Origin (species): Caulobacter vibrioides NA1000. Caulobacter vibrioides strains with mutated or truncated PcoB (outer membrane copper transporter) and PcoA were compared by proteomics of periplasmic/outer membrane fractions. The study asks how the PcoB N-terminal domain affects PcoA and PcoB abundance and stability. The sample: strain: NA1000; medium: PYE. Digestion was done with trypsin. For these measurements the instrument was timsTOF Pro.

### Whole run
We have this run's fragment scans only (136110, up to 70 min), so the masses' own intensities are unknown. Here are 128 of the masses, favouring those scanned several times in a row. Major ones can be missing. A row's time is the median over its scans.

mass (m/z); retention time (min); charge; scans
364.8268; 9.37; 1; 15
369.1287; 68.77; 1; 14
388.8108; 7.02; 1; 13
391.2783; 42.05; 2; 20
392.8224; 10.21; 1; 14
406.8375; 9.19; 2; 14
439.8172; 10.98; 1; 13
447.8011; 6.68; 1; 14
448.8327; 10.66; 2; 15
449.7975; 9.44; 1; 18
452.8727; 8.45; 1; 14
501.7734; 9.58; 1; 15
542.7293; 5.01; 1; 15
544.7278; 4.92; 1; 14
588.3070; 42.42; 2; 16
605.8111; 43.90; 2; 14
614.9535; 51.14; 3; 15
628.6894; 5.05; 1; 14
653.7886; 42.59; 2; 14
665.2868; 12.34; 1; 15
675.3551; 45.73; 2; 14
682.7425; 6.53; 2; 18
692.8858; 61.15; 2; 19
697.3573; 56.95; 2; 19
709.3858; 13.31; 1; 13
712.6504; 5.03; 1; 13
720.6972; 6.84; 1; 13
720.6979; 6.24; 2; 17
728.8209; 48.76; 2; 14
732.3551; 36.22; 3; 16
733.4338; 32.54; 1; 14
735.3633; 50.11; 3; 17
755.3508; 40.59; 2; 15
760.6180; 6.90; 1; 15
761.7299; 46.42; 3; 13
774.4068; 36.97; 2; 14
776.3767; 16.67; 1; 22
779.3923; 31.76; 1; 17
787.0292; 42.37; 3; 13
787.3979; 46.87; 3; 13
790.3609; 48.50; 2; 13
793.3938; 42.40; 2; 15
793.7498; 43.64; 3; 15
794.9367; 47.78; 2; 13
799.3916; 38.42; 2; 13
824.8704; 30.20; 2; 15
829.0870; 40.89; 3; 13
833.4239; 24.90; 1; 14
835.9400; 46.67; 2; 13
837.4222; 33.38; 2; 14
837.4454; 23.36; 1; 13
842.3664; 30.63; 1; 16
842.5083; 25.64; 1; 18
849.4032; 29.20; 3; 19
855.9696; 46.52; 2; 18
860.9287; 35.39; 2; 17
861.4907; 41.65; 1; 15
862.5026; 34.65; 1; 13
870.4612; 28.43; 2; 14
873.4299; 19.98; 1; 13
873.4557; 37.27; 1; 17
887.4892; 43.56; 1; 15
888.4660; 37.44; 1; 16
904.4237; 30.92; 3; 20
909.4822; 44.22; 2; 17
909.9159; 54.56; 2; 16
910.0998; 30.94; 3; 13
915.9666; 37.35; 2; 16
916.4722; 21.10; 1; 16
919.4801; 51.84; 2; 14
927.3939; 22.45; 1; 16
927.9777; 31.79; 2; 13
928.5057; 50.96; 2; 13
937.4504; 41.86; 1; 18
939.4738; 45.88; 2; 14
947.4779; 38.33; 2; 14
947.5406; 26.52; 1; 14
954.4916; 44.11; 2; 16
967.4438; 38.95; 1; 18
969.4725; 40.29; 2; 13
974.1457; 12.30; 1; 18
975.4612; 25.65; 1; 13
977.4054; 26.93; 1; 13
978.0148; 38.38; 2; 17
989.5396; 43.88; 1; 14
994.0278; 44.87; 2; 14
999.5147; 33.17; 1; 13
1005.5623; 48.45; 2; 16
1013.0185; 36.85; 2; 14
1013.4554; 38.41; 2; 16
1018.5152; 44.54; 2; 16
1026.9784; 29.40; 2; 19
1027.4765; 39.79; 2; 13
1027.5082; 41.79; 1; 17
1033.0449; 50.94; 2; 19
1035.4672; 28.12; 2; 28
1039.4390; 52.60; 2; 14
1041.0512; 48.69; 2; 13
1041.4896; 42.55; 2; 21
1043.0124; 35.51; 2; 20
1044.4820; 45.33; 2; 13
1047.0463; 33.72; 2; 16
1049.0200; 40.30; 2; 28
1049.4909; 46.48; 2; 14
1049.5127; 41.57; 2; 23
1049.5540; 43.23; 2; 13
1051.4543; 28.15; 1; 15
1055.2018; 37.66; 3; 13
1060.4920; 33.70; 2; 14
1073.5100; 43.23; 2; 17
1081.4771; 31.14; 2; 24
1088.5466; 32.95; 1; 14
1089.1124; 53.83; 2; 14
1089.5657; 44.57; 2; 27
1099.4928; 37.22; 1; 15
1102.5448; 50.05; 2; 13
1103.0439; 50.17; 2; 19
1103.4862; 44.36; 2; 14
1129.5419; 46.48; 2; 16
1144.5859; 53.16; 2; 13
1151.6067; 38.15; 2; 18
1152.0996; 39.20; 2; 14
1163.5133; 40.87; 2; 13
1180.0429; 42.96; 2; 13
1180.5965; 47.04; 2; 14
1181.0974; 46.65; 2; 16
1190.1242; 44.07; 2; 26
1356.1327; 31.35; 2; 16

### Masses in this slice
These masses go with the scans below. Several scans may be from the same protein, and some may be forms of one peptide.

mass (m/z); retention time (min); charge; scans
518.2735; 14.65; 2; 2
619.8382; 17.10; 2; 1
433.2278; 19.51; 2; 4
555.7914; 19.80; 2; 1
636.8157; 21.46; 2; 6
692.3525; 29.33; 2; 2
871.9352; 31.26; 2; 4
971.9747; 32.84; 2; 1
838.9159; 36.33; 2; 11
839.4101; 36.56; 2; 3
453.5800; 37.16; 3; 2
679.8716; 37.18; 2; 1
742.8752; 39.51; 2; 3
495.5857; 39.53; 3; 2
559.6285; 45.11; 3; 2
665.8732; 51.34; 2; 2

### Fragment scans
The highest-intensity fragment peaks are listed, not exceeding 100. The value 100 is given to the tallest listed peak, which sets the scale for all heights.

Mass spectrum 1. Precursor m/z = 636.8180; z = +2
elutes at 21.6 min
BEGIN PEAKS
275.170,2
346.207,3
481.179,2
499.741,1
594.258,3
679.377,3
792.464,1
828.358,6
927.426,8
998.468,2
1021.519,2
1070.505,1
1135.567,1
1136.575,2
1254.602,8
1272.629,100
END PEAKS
Best candidate: HNDNIYAVAAGK 99%
Protein: Beta-barrel porin type 2 (CCNA_00162, A0A0H3C3X1)
What each peak is: y3 +AGK (275.170), y4 +A (346.207), y7 +YAV (679.377), y8 +I (792.464), y10 +DN (1021.519), y11 +N (1135.567), b4 (481.179), b5 +I (594.258), b7 +YA (828.358), b8 +V (927.426), b9 +A (998.468), b9^2 (499.741), prec (1272.629)

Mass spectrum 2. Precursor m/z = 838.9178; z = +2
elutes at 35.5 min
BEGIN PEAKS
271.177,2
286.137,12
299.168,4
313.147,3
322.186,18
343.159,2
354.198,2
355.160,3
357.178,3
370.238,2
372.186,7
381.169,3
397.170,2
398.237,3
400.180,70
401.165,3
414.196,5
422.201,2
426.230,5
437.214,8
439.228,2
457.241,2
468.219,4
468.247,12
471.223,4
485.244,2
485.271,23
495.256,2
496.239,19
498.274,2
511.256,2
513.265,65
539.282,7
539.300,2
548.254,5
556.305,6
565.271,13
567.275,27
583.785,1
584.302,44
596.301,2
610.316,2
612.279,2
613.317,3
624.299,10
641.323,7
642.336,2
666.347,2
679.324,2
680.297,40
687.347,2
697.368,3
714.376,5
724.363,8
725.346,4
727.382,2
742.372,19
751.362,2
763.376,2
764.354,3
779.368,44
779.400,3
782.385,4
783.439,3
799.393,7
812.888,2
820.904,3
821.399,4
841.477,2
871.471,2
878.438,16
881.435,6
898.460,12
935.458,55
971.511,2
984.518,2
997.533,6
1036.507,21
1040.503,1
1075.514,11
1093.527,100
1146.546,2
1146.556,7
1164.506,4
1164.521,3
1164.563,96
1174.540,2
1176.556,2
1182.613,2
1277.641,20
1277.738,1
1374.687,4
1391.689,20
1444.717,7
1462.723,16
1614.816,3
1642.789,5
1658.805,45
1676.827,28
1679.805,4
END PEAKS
Best candidate: DVANIAGTGVVDQDFR 99%
Protein: Beta-barrel porin type 2 (CCNA_00162, A0A0H3C3X1)
What each peak is: y2 +FR (322.186), y3 +D (437.214), y4 +Q (565.271), y5 +D (680.297), y6 +V (779.368), y7 +V (878.438), y8 +G (935.458), y9 +T (1036.507), y10 +G (1093.527), y11 +A (1164.563), y12 +I (1277.641), y13 +N (1391.689), y14 +A (1462.723), b3 +DVA (286.137), b4 +N (400.180), b5 +I (513.265), b6 +A (584.302), b7 +G (641.323), b8 +T (742.372), b9 +G (799.393), b10 +V (898.460), b11 +V (997.533), y10-H2O (1075.514), y11-H2O (1146.556), y13-H2O^2 (687.347), y14-H2O (1444.717), b5-H2O (495.256), b5-NH3 (496.239), b6-NH3 (567.275), b7-NH3 (624.299), b8-H2O (724.363), b8-NH3 (725.346), b10-NH3 (881.435), a4 (372.186), a5 (485.271), a6 (556.305), a8 (714.376), prec (1676.827), internal ANI (299.168), internal VDQ (343.159), internal VANI (398.237)

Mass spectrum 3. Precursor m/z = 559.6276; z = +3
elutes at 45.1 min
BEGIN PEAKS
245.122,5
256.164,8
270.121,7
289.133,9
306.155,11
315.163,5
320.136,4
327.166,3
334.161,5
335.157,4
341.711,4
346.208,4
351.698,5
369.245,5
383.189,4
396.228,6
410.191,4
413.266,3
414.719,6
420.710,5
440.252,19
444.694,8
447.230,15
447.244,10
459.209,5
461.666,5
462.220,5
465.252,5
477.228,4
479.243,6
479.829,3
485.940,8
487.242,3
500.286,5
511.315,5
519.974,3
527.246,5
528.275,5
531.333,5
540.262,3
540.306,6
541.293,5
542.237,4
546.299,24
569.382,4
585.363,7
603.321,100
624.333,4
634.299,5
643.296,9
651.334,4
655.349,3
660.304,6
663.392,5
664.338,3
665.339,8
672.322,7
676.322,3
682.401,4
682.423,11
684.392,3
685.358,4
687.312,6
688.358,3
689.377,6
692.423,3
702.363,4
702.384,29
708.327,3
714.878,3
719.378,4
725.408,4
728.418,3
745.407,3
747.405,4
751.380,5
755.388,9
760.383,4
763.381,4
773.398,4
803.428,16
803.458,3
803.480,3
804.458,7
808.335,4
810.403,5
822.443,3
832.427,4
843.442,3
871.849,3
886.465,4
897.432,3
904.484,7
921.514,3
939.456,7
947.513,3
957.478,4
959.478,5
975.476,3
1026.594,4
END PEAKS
Best candidate: WFPTQLTTVGVNASR 99%
Protein: Beta-barrel porin type 2 (CCNA_00162, A0A0H3C3X1)
What each peak is: y4 (447.230), y5 +V (546.299), y6 +G (603.321), y7 +V (702.384), y7^2 (351.698), y9 +TT (904.484), b6 (773.398), y2-NH3 (245.122), y7-NH3 (685.358), y9-H2O (886.465), y10-H2O^2 (500.286), b6-H2O (755.388), b8-H2O (957.478), a6 (745.407), internal VGV (256.164), internal PTQ (327.166), internal PTQL (440.252), internal PTQLT (541.293)

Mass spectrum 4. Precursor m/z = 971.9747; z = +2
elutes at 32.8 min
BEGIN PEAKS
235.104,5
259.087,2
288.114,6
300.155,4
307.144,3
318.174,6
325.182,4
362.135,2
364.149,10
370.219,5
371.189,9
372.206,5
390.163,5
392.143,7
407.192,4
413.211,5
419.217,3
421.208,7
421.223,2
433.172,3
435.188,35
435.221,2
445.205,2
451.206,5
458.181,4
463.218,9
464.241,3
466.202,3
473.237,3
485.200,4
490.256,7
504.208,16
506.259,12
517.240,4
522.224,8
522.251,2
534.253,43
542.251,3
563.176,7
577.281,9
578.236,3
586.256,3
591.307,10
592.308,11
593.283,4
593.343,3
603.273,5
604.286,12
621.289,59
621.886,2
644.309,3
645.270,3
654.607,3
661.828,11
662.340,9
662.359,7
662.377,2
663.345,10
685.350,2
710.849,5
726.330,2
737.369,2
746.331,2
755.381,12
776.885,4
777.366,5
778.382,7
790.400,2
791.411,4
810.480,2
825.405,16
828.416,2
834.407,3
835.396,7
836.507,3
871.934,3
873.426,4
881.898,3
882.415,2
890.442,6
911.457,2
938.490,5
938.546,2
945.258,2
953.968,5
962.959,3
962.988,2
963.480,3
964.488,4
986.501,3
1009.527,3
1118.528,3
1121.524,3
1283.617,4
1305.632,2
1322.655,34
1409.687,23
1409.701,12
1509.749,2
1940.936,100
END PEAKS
Best candidate: AEYAVSPDTAIYATATGNK 99%
Protein: Beta-barrel porin type 2 (CCNA_00162, A0A0H3C3X1)
What each peak is: y3 +GNK (318.174), y4 +T (419.217), y5 +A (490.256), y6 +T (591.307), y7 +A (662.340), y8 +Y (825.405), y9 +I (938.490), y10 +A (1009.527), y13 +PDT (1322.655), y13^2 (661.828), y14 +S (1409.687), y16^2 +AV (790.400), y17^2 +Y (871.934), b3 +AEY (364.149), b4 +A (435.188), b5 +V (534.253), b6 +S (621.289), b11 (1118.528), y5-NH3 (473.237), y13-NH3 (1305.632), b6-H2O (603.273), a4 (407.192), a5 (506.259), prec-H2O^2 (962.959), internal YAVS (421.208), internal EYAV (463.218)

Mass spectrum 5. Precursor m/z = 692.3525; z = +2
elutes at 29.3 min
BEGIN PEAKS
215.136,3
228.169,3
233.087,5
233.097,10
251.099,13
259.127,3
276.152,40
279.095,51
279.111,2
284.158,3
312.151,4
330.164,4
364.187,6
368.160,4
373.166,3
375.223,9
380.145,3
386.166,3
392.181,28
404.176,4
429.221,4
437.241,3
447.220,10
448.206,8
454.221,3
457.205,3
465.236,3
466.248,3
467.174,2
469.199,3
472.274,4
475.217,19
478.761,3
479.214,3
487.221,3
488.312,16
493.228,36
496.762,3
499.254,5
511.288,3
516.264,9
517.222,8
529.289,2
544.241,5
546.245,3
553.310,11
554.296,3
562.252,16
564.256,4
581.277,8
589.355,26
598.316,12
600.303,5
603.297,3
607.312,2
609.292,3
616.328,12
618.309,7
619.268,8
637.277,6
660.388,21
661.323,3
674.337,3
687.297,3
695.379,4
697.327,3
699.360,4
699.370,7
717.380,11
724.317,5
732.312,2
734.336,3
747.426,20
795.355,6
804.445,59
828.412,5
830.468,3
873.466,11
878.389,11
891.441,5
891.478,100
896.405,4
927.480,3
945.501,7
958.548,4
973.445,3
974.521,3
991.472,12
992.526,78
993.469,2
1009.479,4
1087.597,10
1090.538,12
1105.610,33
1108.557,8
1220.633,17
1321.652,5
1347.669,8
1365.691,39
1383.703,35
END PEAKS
Best candidate: YDLTSGSATLVKE 99%
Protein: Beta-barrel porin type 2 (CCNA_00162, A0A0H3C3X1)
What each peak is: y2 +KE (276.152), y3 +V (375.223), y4 +L (488.312), y5 +T (589.355), y6 +A (660.388), y7 +S (747.426), y8 +G (804.445), y9 +S (891.478), y10 +T (992.526), y10^2 (496.762), y11 +L (1105.610), y11^2 (553.310), y12 +D (1220.633), b2 +YD (279.095), b3 +L (392.181), b4 +T (493.228), b6 +SG (637.277), b7 +S (724.317), b8 +A (795.355), b9 +T (896.405), b10 +L (1009.479), b11 +V (1108.557), y2-NH3 (259.127), y9-H2O (873.466), y9-H2O^2 (437.241), y10-H2O (974.521), y11-H2O (1087.597), b4-H2O (475.217), b5-H2O (562.252), b6-H2O (619.268), b9-H2O (878.389), b10-H2O (991.472), b11-H2O (1090.538), a2 (251.099), a3 (364.187), a4 (465.236), a6 (609.292), prec (1383.703), internal VK (228.169), internal DLT (330.164)

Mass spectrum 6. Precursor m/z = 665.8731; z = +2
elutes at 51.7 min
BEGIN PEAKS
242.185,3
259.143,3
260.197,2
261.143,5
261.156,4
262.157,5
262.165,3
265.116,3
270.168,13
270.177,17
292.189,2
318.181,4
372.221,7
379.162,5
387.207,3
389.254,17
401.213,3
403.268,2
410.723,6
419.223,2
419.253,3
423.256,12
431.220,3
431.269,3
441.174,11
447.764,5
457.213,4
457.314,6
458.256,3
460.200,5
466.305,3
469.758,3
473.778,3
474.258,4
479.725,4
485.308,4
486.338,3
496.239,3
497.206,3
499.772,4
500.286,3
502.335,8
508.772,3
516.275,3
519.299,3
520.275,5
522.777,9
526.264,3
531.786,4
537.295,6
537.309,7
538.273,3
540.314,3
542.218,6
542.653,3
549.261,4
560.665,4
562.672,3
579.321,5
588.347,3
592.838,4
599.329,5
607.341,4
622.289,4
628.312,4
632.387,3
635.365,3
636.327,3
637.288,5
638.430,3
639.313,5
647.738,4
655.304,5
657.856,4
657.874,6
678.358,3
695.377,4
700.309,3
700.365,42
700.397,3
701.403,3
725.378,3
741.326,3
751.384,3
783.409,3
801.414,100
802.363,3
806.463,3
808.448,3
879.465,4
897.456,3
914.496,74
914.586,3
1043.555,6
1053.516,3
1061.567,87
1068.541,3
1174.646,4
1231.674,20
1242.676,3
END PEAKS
Best candidate: VGLFLTYNYLK 99%
Protein: Beta-barrel porin type 2 (CCNA_00162, A0A0H3C3X1)
What each peak is: y2 +LK (260.197), y3 +Y (423.256), y4 +N (537.309), y5 +Y (700.365), y6 +T (801.414), y6^2 (401.213), y7 +L (914.496), y8 +F (1061.567), y9 +L (1174.646), y10 +G (1231.674), b3 +VGL (270.177), y4-NH3 (520.275), y6-H2O (783.409), y7-NH3 (897.456), y8-H2O (1043.555), y8-NH3^2 (522.777), y9-NH3^2 (579.321), y10-H2O^2 (607.341), a3 (242.185), internal TY (265.116), internal GLF (318.181), internal TYN (379.162), internal YNY (441.174)

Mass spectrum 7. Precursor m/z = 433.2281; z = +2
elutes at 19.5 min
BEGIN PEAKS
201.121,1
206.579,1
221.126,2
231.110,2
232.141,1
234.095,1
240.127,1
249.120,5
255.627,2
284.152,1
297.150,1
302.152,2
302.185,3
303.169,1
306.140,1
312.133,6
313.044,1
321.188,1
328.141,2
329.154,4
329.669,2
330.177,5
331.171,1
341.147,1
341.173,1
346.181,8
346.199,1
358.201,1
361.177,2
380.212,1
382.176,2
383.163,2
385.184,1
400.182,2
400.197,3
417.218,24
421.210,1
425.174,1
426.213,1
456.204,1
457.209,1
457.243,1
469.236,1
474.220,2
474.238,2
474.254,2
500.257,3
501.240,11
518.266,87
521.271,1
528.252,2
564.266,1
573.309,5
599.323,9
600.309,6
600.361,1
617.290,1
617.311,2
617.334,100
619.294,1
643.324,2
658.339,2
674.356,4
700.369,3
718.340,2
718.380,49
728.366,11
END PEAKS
Best candidate: FTVTANGR 99%
Protein: Beta-barrel porin type 2 (CCNA_00162, A0A0H3C3X1)
What each peak is: y2 +GR (232.141), y3 +N (346.181), y4 +A (417.218), y5 +T (518.266), y6 +V (617.334), y7 +T (718.380), b2 +FT (249.120), y3-NH3 (329.154), y4-NH3 (400.197), y5-H2O (500.257), y5-NH3 (501.240), y6-H2O (599.323), y6-NH3 (600.309), y7-H2O (700.369), b2-H2O (231.110), b3-H2O (330.177), b6-NH3 (617.290), a2 (221.126), internal TV (201.121)

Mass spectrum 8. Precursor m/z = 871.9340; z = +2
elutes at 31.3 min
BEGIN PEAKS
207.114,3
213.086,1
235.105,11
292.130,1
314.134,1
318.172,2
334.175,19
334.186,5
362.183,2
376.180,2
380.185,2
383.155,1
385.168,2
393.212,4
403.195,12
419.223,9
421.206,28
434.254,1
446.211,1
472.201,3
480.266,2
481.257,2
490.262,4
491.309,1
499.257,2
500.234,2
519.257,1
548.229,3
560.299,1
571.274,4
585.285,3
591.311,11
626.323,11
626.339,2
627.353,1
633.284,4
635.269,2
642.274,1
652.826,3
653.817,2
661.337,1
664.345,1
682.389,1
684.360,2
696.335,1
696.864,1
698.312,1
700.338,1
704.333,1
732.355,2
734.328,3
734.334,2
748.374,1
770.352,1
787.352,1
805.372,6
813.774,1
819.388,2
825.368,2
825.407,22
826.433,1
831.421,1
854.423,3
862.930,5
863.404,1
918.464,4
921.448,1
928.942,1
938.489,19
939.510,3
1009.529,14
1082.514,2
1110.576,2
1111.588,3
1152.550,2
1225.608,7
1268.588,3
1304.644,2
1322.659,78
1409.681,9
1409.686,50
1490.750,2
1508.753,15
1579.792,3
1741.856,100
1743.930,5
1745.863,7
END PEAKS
Relative to scan 4, the neutral mass is about 200.08 Da lighter. Recurring here: that scan's y4, y5, y6, y8, y9, y10, y13 and y14. Moved by the same mass: that scan's b4 to 235.105 (b2 here), b5 to 334.175 (b3 here), b6 to 421.206 (b4 here), b11 to 918.464 (b9 here).
Best candidate: YAVSPDTAIYATATGNK 99%
Protein: Beta-barrel porin type 2 (CCNA_00162, A0A0H3C3X1)
What each peak is: y3 +GNK (318.172), y4 +T (419.223), y5 +A (490.262), y6 +T (591.311), y8 +YA (825.407), y9 +I (938.489), y10 +A (1009.529), y11 +T (1110.576), y12 +D (1225.608), y13 +P (1322.659), y14 +S (1409.686), y15 +V (1508.753), y16 +A (1579.792), b2 +YA (235.105), b3 +V (334.175), b4 +S (421.206), b6 +PD (633.284), b7 +T (734.334), b8 +A (805.372), b9 +I (918.464), b11 +YA (1152.550), y13-H2O (1304.644), y13-H2O^2 (652.826), y14-H2O^2 (696.335), y15-H2O (1490.750), b4-H2O (403.195), b8-H2O (787.352), a2 (207.114), a4 (393.212), prec-H2O^2 (862.930), prec-NH3^2 (863.404), internal PD (213.086), internal PDT (314.134), internal PDTA (385.168), y11 13C (1111.588)

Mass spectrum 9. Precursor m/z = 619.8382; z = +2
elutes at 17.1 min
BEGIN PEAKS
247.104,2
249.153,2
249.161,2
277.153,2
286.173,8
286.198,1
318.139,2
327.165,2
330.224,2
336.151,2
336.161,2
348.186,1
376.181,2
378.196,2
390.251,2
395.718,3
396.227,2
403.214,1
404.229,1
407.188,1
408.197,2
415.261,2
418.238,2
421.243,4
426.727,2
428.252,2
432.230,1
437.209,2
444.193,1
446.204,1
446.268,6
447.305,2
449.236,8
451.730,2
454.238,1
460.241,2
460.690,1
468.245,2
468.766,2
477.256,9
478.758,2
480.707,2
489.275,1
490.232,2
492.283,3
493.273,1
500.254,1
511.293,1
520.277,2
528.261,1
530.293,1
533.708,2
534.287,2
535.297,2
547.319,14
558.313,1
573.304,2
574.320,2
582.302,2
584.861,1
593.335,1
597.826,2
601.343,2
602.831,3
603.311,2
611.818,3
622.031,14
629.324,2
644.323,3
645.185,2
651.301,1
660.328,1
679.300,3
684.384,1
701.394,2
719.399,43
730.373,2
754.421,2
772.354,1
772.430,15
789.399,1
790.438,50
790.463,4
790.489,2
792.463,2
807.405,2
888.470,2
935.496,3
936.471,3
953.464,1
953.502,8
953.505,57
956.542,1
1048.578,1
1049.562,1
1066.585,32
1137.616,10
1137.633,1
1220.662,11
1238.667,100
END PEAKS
Best candidate: TAIYATATGNKK 99%
Protein: Beta-barrel porin type 2 (CCNA_00162, A0A0H3C3X1)
What each peak is: y4 (446.268), y5 +T (547.319), y7 +TA (719.399), y8 +A (790.438), y8^2 (395.718), y9 +Y (953.505), y9^2 (477.256), y10 +I (1066.585), y11 +A (1137.633), b3 +TAI (286.173), b4 +Y (449.236), b5 +A (520.277), y5-NH3 (530.293), y7-H2O (701.394), y8-H2O (772.430), y9-H2O (935.496), y9-NH3 (936.471), y9-H2O^2 (468.245), y10-H2O (1048.578), y10-NH3 (1049.562), b6-H2O (603.311), a4 (421.243), a5 (492.283), prec (1238.667), internal IY-CO (249.161), internal IY (277.153), internal YAT (336.151), internal YATA (407.188)

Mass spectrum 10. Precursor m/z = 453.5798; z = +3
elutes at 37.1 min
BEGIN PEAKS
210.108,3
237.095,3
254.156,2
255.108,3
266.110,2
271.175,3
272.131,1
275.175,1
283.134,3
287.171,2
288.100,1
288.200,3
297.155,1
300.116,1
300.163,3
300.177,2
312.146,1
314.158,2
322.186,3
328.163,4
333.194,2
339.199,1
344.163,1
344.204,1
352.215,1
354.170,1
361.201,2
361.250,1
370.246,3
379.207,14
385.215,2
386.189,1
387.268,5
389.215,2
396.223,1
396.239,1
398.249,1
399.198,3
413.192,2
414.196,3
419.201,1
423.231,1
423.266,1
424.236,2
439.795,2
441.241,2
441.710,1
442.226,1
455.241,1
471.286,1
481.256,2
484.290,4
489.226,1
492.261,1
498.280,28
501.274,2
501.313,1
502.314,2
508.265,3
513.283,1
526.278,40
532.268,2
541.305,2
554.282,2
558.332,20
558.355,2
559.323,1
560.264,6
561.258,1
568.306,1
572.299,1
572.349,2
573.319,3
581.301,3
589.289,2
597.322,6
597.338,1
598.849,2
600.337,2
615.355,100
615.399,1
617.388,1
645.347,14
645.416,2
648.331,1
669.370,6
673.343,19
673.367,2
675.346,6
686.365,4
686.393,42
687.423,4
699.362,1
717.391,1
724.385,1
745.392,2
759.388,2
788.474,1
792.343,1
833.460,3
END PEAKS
Best candidate: HALGFFAGGNVIR 99%
Protein: Beta-barrel porin type 2 (CCNA_00162, A0A0H3C3X1)
What each peak is: y2 +IR (288.200), y3 +V (387.268), y4 +N (501.313), y5 +G (558.332), y6 +G (615.355), y7 +A (686.393), y8 +F (833.460), b3 +HAL (322.186), b4 +G (379.207), b5 +F (526.278), b6 +F (673.343), y2-NH3 (271.175), y3-NH3 (370.246), y4-NH3 (484.290), y5-NH3 (541.305), y7-NH3 (669.370), b4-H2O (361.201), b5-H2O (508.265), a5 (498.280), a6 (645.347), internal GGNV (328.163), internal ALGF (389.215)

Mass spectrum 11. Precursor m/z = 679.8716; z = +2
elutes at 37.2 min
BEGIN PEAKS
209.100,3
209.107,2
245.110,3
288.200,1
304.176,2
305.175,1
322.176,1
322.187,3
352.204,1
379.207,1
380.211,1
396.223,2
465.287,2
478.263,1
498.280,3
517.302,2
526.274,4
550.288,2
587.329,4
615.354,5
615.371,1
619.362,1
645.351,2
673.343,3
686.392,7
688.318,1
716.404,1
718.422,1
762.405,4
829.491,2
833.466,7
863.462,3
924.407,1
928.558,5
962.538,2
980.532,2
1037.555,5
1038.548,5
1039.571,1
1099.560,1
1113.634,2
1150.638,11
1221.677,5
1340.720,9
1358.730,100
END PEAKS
Same neutral mass as scan 10, in a different charge state and at about the same time. Shared peaks include that scan's b3, b4, b5, b6, y2, y6, y7 and y8.
Best candidate: HALGFFAGGNVIR 99%
Protein: Beta-barrel porin type 2 (CCNA_00162, A0A0H3C3X1)
What each peak is: y2 +IR (288.200), y6 (615.354), y7 +A (686.392), y8 +F (833.466), y9 +F (980.532), y10 +G (1037.555), y11 +L (1150.638), y12 +A (1221.677), b2 +HA (209.100), b3 +L (322.187), b4 +G (379.207), b5 +F (526.274), b6 +F (673.343), b3-H2O (304.176), a5 (498.280), a6 (645.351), prec (1358.730)

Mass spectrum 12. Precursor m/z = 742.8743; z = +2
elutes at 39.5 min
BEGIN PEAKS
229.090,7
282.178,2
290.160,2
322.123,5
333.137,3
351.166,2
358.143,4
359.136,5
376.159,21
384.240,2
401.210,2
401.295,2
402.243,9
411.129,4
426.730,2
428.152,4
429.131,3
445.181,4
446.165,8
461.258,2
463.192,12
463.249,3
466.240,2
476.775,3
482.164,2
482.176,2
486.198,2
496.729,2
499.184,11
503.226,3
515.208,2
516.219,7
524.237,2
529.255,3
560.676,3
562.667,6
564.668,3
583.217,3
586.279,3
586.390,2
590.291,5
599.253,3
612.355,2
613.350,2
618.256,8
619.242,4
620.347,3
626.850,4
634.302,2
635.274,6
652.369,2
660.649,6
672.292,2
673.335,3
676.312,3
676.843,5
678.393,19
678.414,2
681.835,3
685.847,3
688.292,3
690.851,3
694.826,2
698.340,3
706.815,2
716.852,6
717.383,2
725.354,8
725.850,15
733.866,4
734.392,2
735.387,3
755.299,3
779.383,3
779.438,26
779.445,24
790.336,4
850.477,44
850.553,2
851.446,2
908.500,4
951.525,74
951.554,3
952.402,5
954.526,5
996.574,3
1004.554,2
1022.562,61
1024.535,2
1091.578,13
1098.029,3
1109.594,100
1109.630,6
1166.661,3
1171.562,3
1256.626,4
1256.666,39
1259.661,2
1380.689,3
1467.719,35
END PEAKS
Best candidate: NNFSATATYLLNR 99%
Protein: Beta-barrel porin type 2 (CCNA_00162, A0A0H3C3X1)
What each peak is: y3 +LNR (402.243), y5 +YL (678.393), y6 +T (779.438), y7 +A (850.477), y8 +T (951.525), y9 +A (1022.562), y10 +S (1109.594), y11 +F (1256.666), y12^2 +N (685.847), b2 +NN (229.090), b3 +F (376.159), b4 +S (463.192), b6 +AT (635.274), y9-H2O (1004.554), y10-H2O (1091.578), y12-H2O^2 (676.843), b3-NH3 (359.136), b4-H2O (445.181), b4-NH3 (446.165), b5-H2O (516.219), b6-NH3 (618.256), b7-H2O (688.292), b8-NH3 (790.336), b9-H2O (952.402), prec-H2O^2 (733.866)

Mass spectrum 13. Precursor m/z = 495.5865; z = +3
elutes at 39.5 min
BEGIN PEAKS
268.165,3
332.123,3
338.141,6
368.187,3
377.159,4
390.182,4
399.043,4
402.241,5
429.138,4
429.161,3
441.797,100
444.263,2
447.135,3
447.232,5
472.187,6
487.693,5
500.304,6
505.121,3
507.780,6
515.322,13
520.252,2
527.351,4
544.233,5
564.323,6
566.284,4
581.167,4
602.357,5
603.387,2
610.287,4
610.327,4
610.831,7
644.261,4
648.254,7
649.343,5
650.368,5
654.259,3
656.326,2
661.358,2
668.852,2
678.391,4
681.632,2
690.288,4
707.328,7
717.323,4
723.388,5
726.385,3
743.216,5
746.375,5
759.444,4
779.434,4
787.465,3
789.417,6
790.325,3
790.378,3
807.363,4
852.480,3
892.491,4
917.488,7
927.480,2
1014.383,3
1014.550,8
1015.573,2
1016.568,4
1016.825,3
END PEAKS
Same neutral mass as scan 12, in a different charge state and at about the same time. The peaks in common include that scan's y3, y5 and y6.
Best candidate: NNFSATATYLLNR 90%
Protein: Beta-barrel porin type 2 (CCNA_00162, A0A0H3C3X1)
What each peak is: y3 +LNR (402.241), y4 +L (515.322), y5 +Y (678.391), y6 +T (779.434), b8 (807.363), y5-NH3 (661.358), b8-NH3 (790.325)

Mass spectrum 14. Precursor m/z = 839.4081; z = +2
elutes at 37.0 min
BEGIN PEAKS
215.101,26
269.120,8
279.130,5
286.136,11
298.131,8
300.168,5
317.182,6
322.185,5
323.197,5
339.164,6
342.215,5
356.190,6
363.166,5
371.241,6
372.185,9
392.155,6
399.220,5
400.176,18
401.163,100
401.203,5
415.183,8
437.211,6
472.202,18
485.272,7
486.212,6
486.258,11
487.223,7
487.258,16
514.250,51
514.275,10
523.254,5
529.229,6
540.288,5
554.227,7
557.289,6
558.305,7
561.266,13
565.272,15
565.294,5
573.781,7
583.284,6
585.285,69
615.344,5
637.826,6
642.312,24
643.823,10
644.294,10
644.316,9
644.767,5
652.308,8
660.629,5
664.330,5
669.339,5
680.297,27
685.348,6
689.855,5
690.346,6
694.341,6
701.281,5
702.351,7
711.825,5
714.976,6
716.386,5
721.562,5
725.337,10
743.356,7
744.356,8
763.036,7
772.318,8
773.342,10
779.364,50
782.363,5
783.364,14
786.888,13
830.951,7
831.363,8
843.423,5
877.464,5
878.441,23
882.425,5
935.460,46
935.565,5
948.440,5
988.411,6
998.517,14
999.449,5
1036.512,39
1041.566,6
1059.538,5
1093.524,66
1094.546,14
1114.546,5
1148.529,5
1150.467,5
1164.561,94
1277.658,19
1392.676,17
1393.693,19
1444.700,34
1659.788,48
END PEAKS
Against scan 2, the neutral mass is about 0.98 Da heavier. Recurring here: that scan's y5, y6, y7, y8, y9, y10, y11 and y12. Moved by the same mass: that scan's b4 to 401.163, b5 to 514.250, b6 to 585.285, b7 to 642.312, b8 to 743.356.
Best candidate: DVAN[Deamidated]IAGTGVVDQDFR 99%
Protein: Beta-barrel porin type 2 (CCNA_00162, A0A0H3C3X1)
What each peak is: y2 +FR (322.185), y3 +D (437.211), y4 +Q (565.272), y5 +D (680.297), y6 +V (779.364), y7 +V (878.441), y8 +G (935.460), y9 +T (1036.512), y10 +G (1093.524), y11 +A (1164.561), y12 +I (1277.658), y13 +N[Deamidated] (1392.676), b2 +DV (215.101), b3 +A (286.136), b4 +N[Deamidated] (401.163), b5 +I (514.250), b6 +A (585.285), b7 +G (642.312), b8 +T (743.356), b11 +GVV (998.517), y11-H2O^2 (573.781), b8-H2O (725.337), b9-H2O (782.363), b9-NH3 (783.364), b10-NH3 (882.425), a5 (486.258), a6 (557.289), internal VAN[Deamidated]I (399.220)

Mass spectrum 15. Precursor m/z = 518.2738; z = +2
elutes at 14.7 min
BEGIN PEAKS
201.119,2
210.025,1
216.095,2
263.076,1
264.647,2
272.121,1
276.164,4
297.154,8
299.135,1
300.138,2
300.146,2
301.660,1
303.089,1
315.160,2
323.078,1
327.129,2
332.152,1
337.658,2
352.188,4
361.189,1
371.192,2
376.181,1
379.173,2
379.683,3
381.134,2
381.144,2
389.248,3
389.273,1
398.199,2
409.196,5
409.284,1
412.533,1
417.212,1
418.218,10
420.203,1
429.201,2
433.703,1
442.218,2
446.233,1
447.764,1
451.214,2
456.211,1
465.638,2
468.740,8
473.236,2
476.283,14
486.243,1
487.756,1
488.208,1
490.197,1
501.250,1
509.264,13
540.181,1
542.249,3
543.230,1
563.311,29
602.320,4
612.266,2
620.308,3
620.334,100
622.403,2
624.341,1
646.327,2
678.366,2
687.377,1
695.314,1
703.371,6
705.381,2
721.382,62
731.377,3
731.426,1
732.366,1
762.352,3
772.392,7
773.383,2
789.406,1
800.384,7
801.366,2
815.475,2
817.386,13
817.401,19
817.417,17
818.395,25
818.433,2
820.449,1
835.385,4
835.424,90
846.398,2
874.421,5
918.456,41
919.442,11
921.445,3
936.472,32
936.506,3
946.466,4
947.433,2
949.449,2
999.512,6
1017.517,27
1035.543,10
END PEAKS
Best candidate: VTNTGSSITR 90%
What each peak is: y2 +TR (276.164), y3 +I (389.248), y4 +S (476.283), y5 +S (563.311), y6 +G (620.334), y7 +T (721.382), y7^2 (361.189), y8 +N (835.424), y8^2 (418.218), y9 +T (936.472), y9^2 (468.740), b3 +VTN (315.160), b5 +TG (473.236), y6-H2O (602.320), y7-H2O (703.371), y7-H2O^2 (352.188), y8-H2O (817.417), y8-NH3 (818.395), y9-H2O (918.456), y9-NH3 (919.442), b3-H2O (297.154), b4-H2O (398.199), b5-NH3 (456.211), b6-H2O (542.249), prec-H2O^2 (509.264), prec (1035.543)

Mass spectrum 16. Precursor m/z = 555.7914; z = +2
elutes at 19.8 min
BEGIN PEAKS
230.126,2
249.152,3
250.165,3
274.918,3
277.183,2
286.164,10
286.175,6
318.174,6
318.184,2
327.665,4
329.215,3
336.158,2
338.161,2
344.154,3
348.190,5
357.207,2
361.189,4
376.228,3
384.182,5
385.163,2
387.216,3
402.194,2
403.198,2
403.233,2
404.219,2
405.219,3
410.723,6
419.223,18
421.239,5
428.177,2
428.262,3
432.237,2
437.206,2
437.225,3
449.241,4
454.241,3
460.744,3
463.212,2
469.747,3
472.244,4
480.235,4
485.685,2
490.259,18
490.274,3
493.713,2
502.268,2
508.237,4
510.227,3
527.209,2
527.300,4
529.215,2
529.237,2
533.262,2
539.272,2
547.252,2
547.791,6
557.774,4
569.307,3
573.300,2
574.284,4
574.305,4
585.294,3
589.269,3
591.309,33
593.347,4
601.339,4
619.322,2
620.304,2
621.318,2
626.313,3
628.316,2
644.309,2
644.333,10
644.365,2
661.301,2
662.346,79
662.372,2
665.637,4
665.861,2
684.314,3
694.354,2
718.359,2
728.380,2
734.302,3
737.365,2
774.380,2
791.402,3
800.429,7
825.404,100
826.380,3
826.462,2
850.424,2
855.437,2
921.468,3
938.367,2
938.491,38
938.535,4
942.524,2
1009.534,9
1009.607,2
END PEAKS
Compared with scan 9, this peptide measures about 128.09 Da lighter. Shared peaks include scan 9's b3 and b4. Shifted by that mass: that scan's y4 to 318.174 (y3 here), y5 to 419.223 (y4 here), y7 to 591.309 (y6 here), y8 to 662.346 (y7 here), y9 to 825.404 (y8 here).
Best candidate: TAIYATATGNK 99%
Protein: Beta-barrel porin type 2 (CCNA_00162, A0A0H3C3X1)
What each peak is: y3 +GNK (318.174), y4 +T (419.223), y5 +A (490.259), y6 +T (591.309), y7 +A (662.346), y8 +Y (825.404), y9 +I (938.491), y9^2 (469.747), y10 +A (1009.534), b3 +TAI (286.175), b4 +Y (449.241), b6 +AT (621.318), b9 +ATG (850.424), y4-NH3 (402.194), y5-H2O (472.244), y6-H2O (573.300), y6-NH3 (574.284), y7-H2O (644.333), y9-NH3 (921.468), y9-H2O^2 (460.744), b5-H2O (502.268), internal ATGN (344.154), internal AIY (348.190)

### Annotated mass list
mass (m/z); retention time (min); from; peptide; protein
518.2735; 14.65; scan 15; VTNTGSSITR; -
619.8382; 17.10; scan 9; TAIYATATGNKK; Beta-barrel porin type 2 (A0A0H3C3X1)
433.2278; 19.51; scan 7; FTVTANGR; Beta-barrel porin type 2 (A0A0H3C3X1)
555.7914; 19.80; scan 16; TAIYATATGNK; Beta-barrel porin type 2 (A0A0H3C3X1)
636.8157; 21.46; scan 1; HNDNIYAVAAGK; Beta-barrel porin type 2 (A0A0H3C3X1)
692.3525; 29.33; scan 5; YDLTSGSATLVKE; Beta-barrel porin type 2 (A0A0H3C3X1)
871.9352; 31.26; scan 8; YAVSPDTAIYATATGNK; Beta-barrel porin type 2 (A0A0H3C3X1)
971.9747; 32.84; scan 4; AEYAVSPDTAIYATATGNK; Beta-barrel porin type 2 (A0A0H3C3X1)
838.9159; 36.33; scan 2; DVANIAGTGVVDQDFR; Beta-barrel porin type 2 (A0A0H3C3X1)
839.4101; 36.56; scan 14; DVAN[Deamidated]IAGTGVVDQDFR; Beta-barrel porin type 2 (A0A0H3C3X1)
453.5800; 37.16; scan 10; HALGFFAGGNVIR; Beta-barrel porin type 2 (A0A0H3C3X1)
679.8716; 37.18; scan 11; HALGFFAGGNVIR; Beta-barrel porin type 2 (A0A0H3C3X1)
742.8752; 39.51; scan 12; NNFSATATYLLNR; Beta-barrel porin type 2 (A0A0H3C3X1)
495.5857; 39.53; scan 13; NNFSATATYLLNR; Beta-barrel porin type 2 (A0A0H3C3X1)
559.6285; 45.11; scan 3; WFPTQLTTVGVNASR; Beta-barrel porin type 2 (A0A0H3C3X1)
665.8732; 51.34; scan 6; VGLFLTYNYLK; Beta-barrel porin type 2 (A0A0H3C3X1)

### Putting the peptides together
- Scans 1, 2, 3, 4, 5, 6, 7, 8, 9, 10, 11, 12, 13, 14 and 16: 12 peptides of Beta-barrel porin type 2 (CCNA_00162, A0A0H3C3X1). These scans cover residues 68-79, 100-112, 124-131, 168-180, 199-214, 225-244, 306-320, 373-385 and 387-397 of its 422 residues.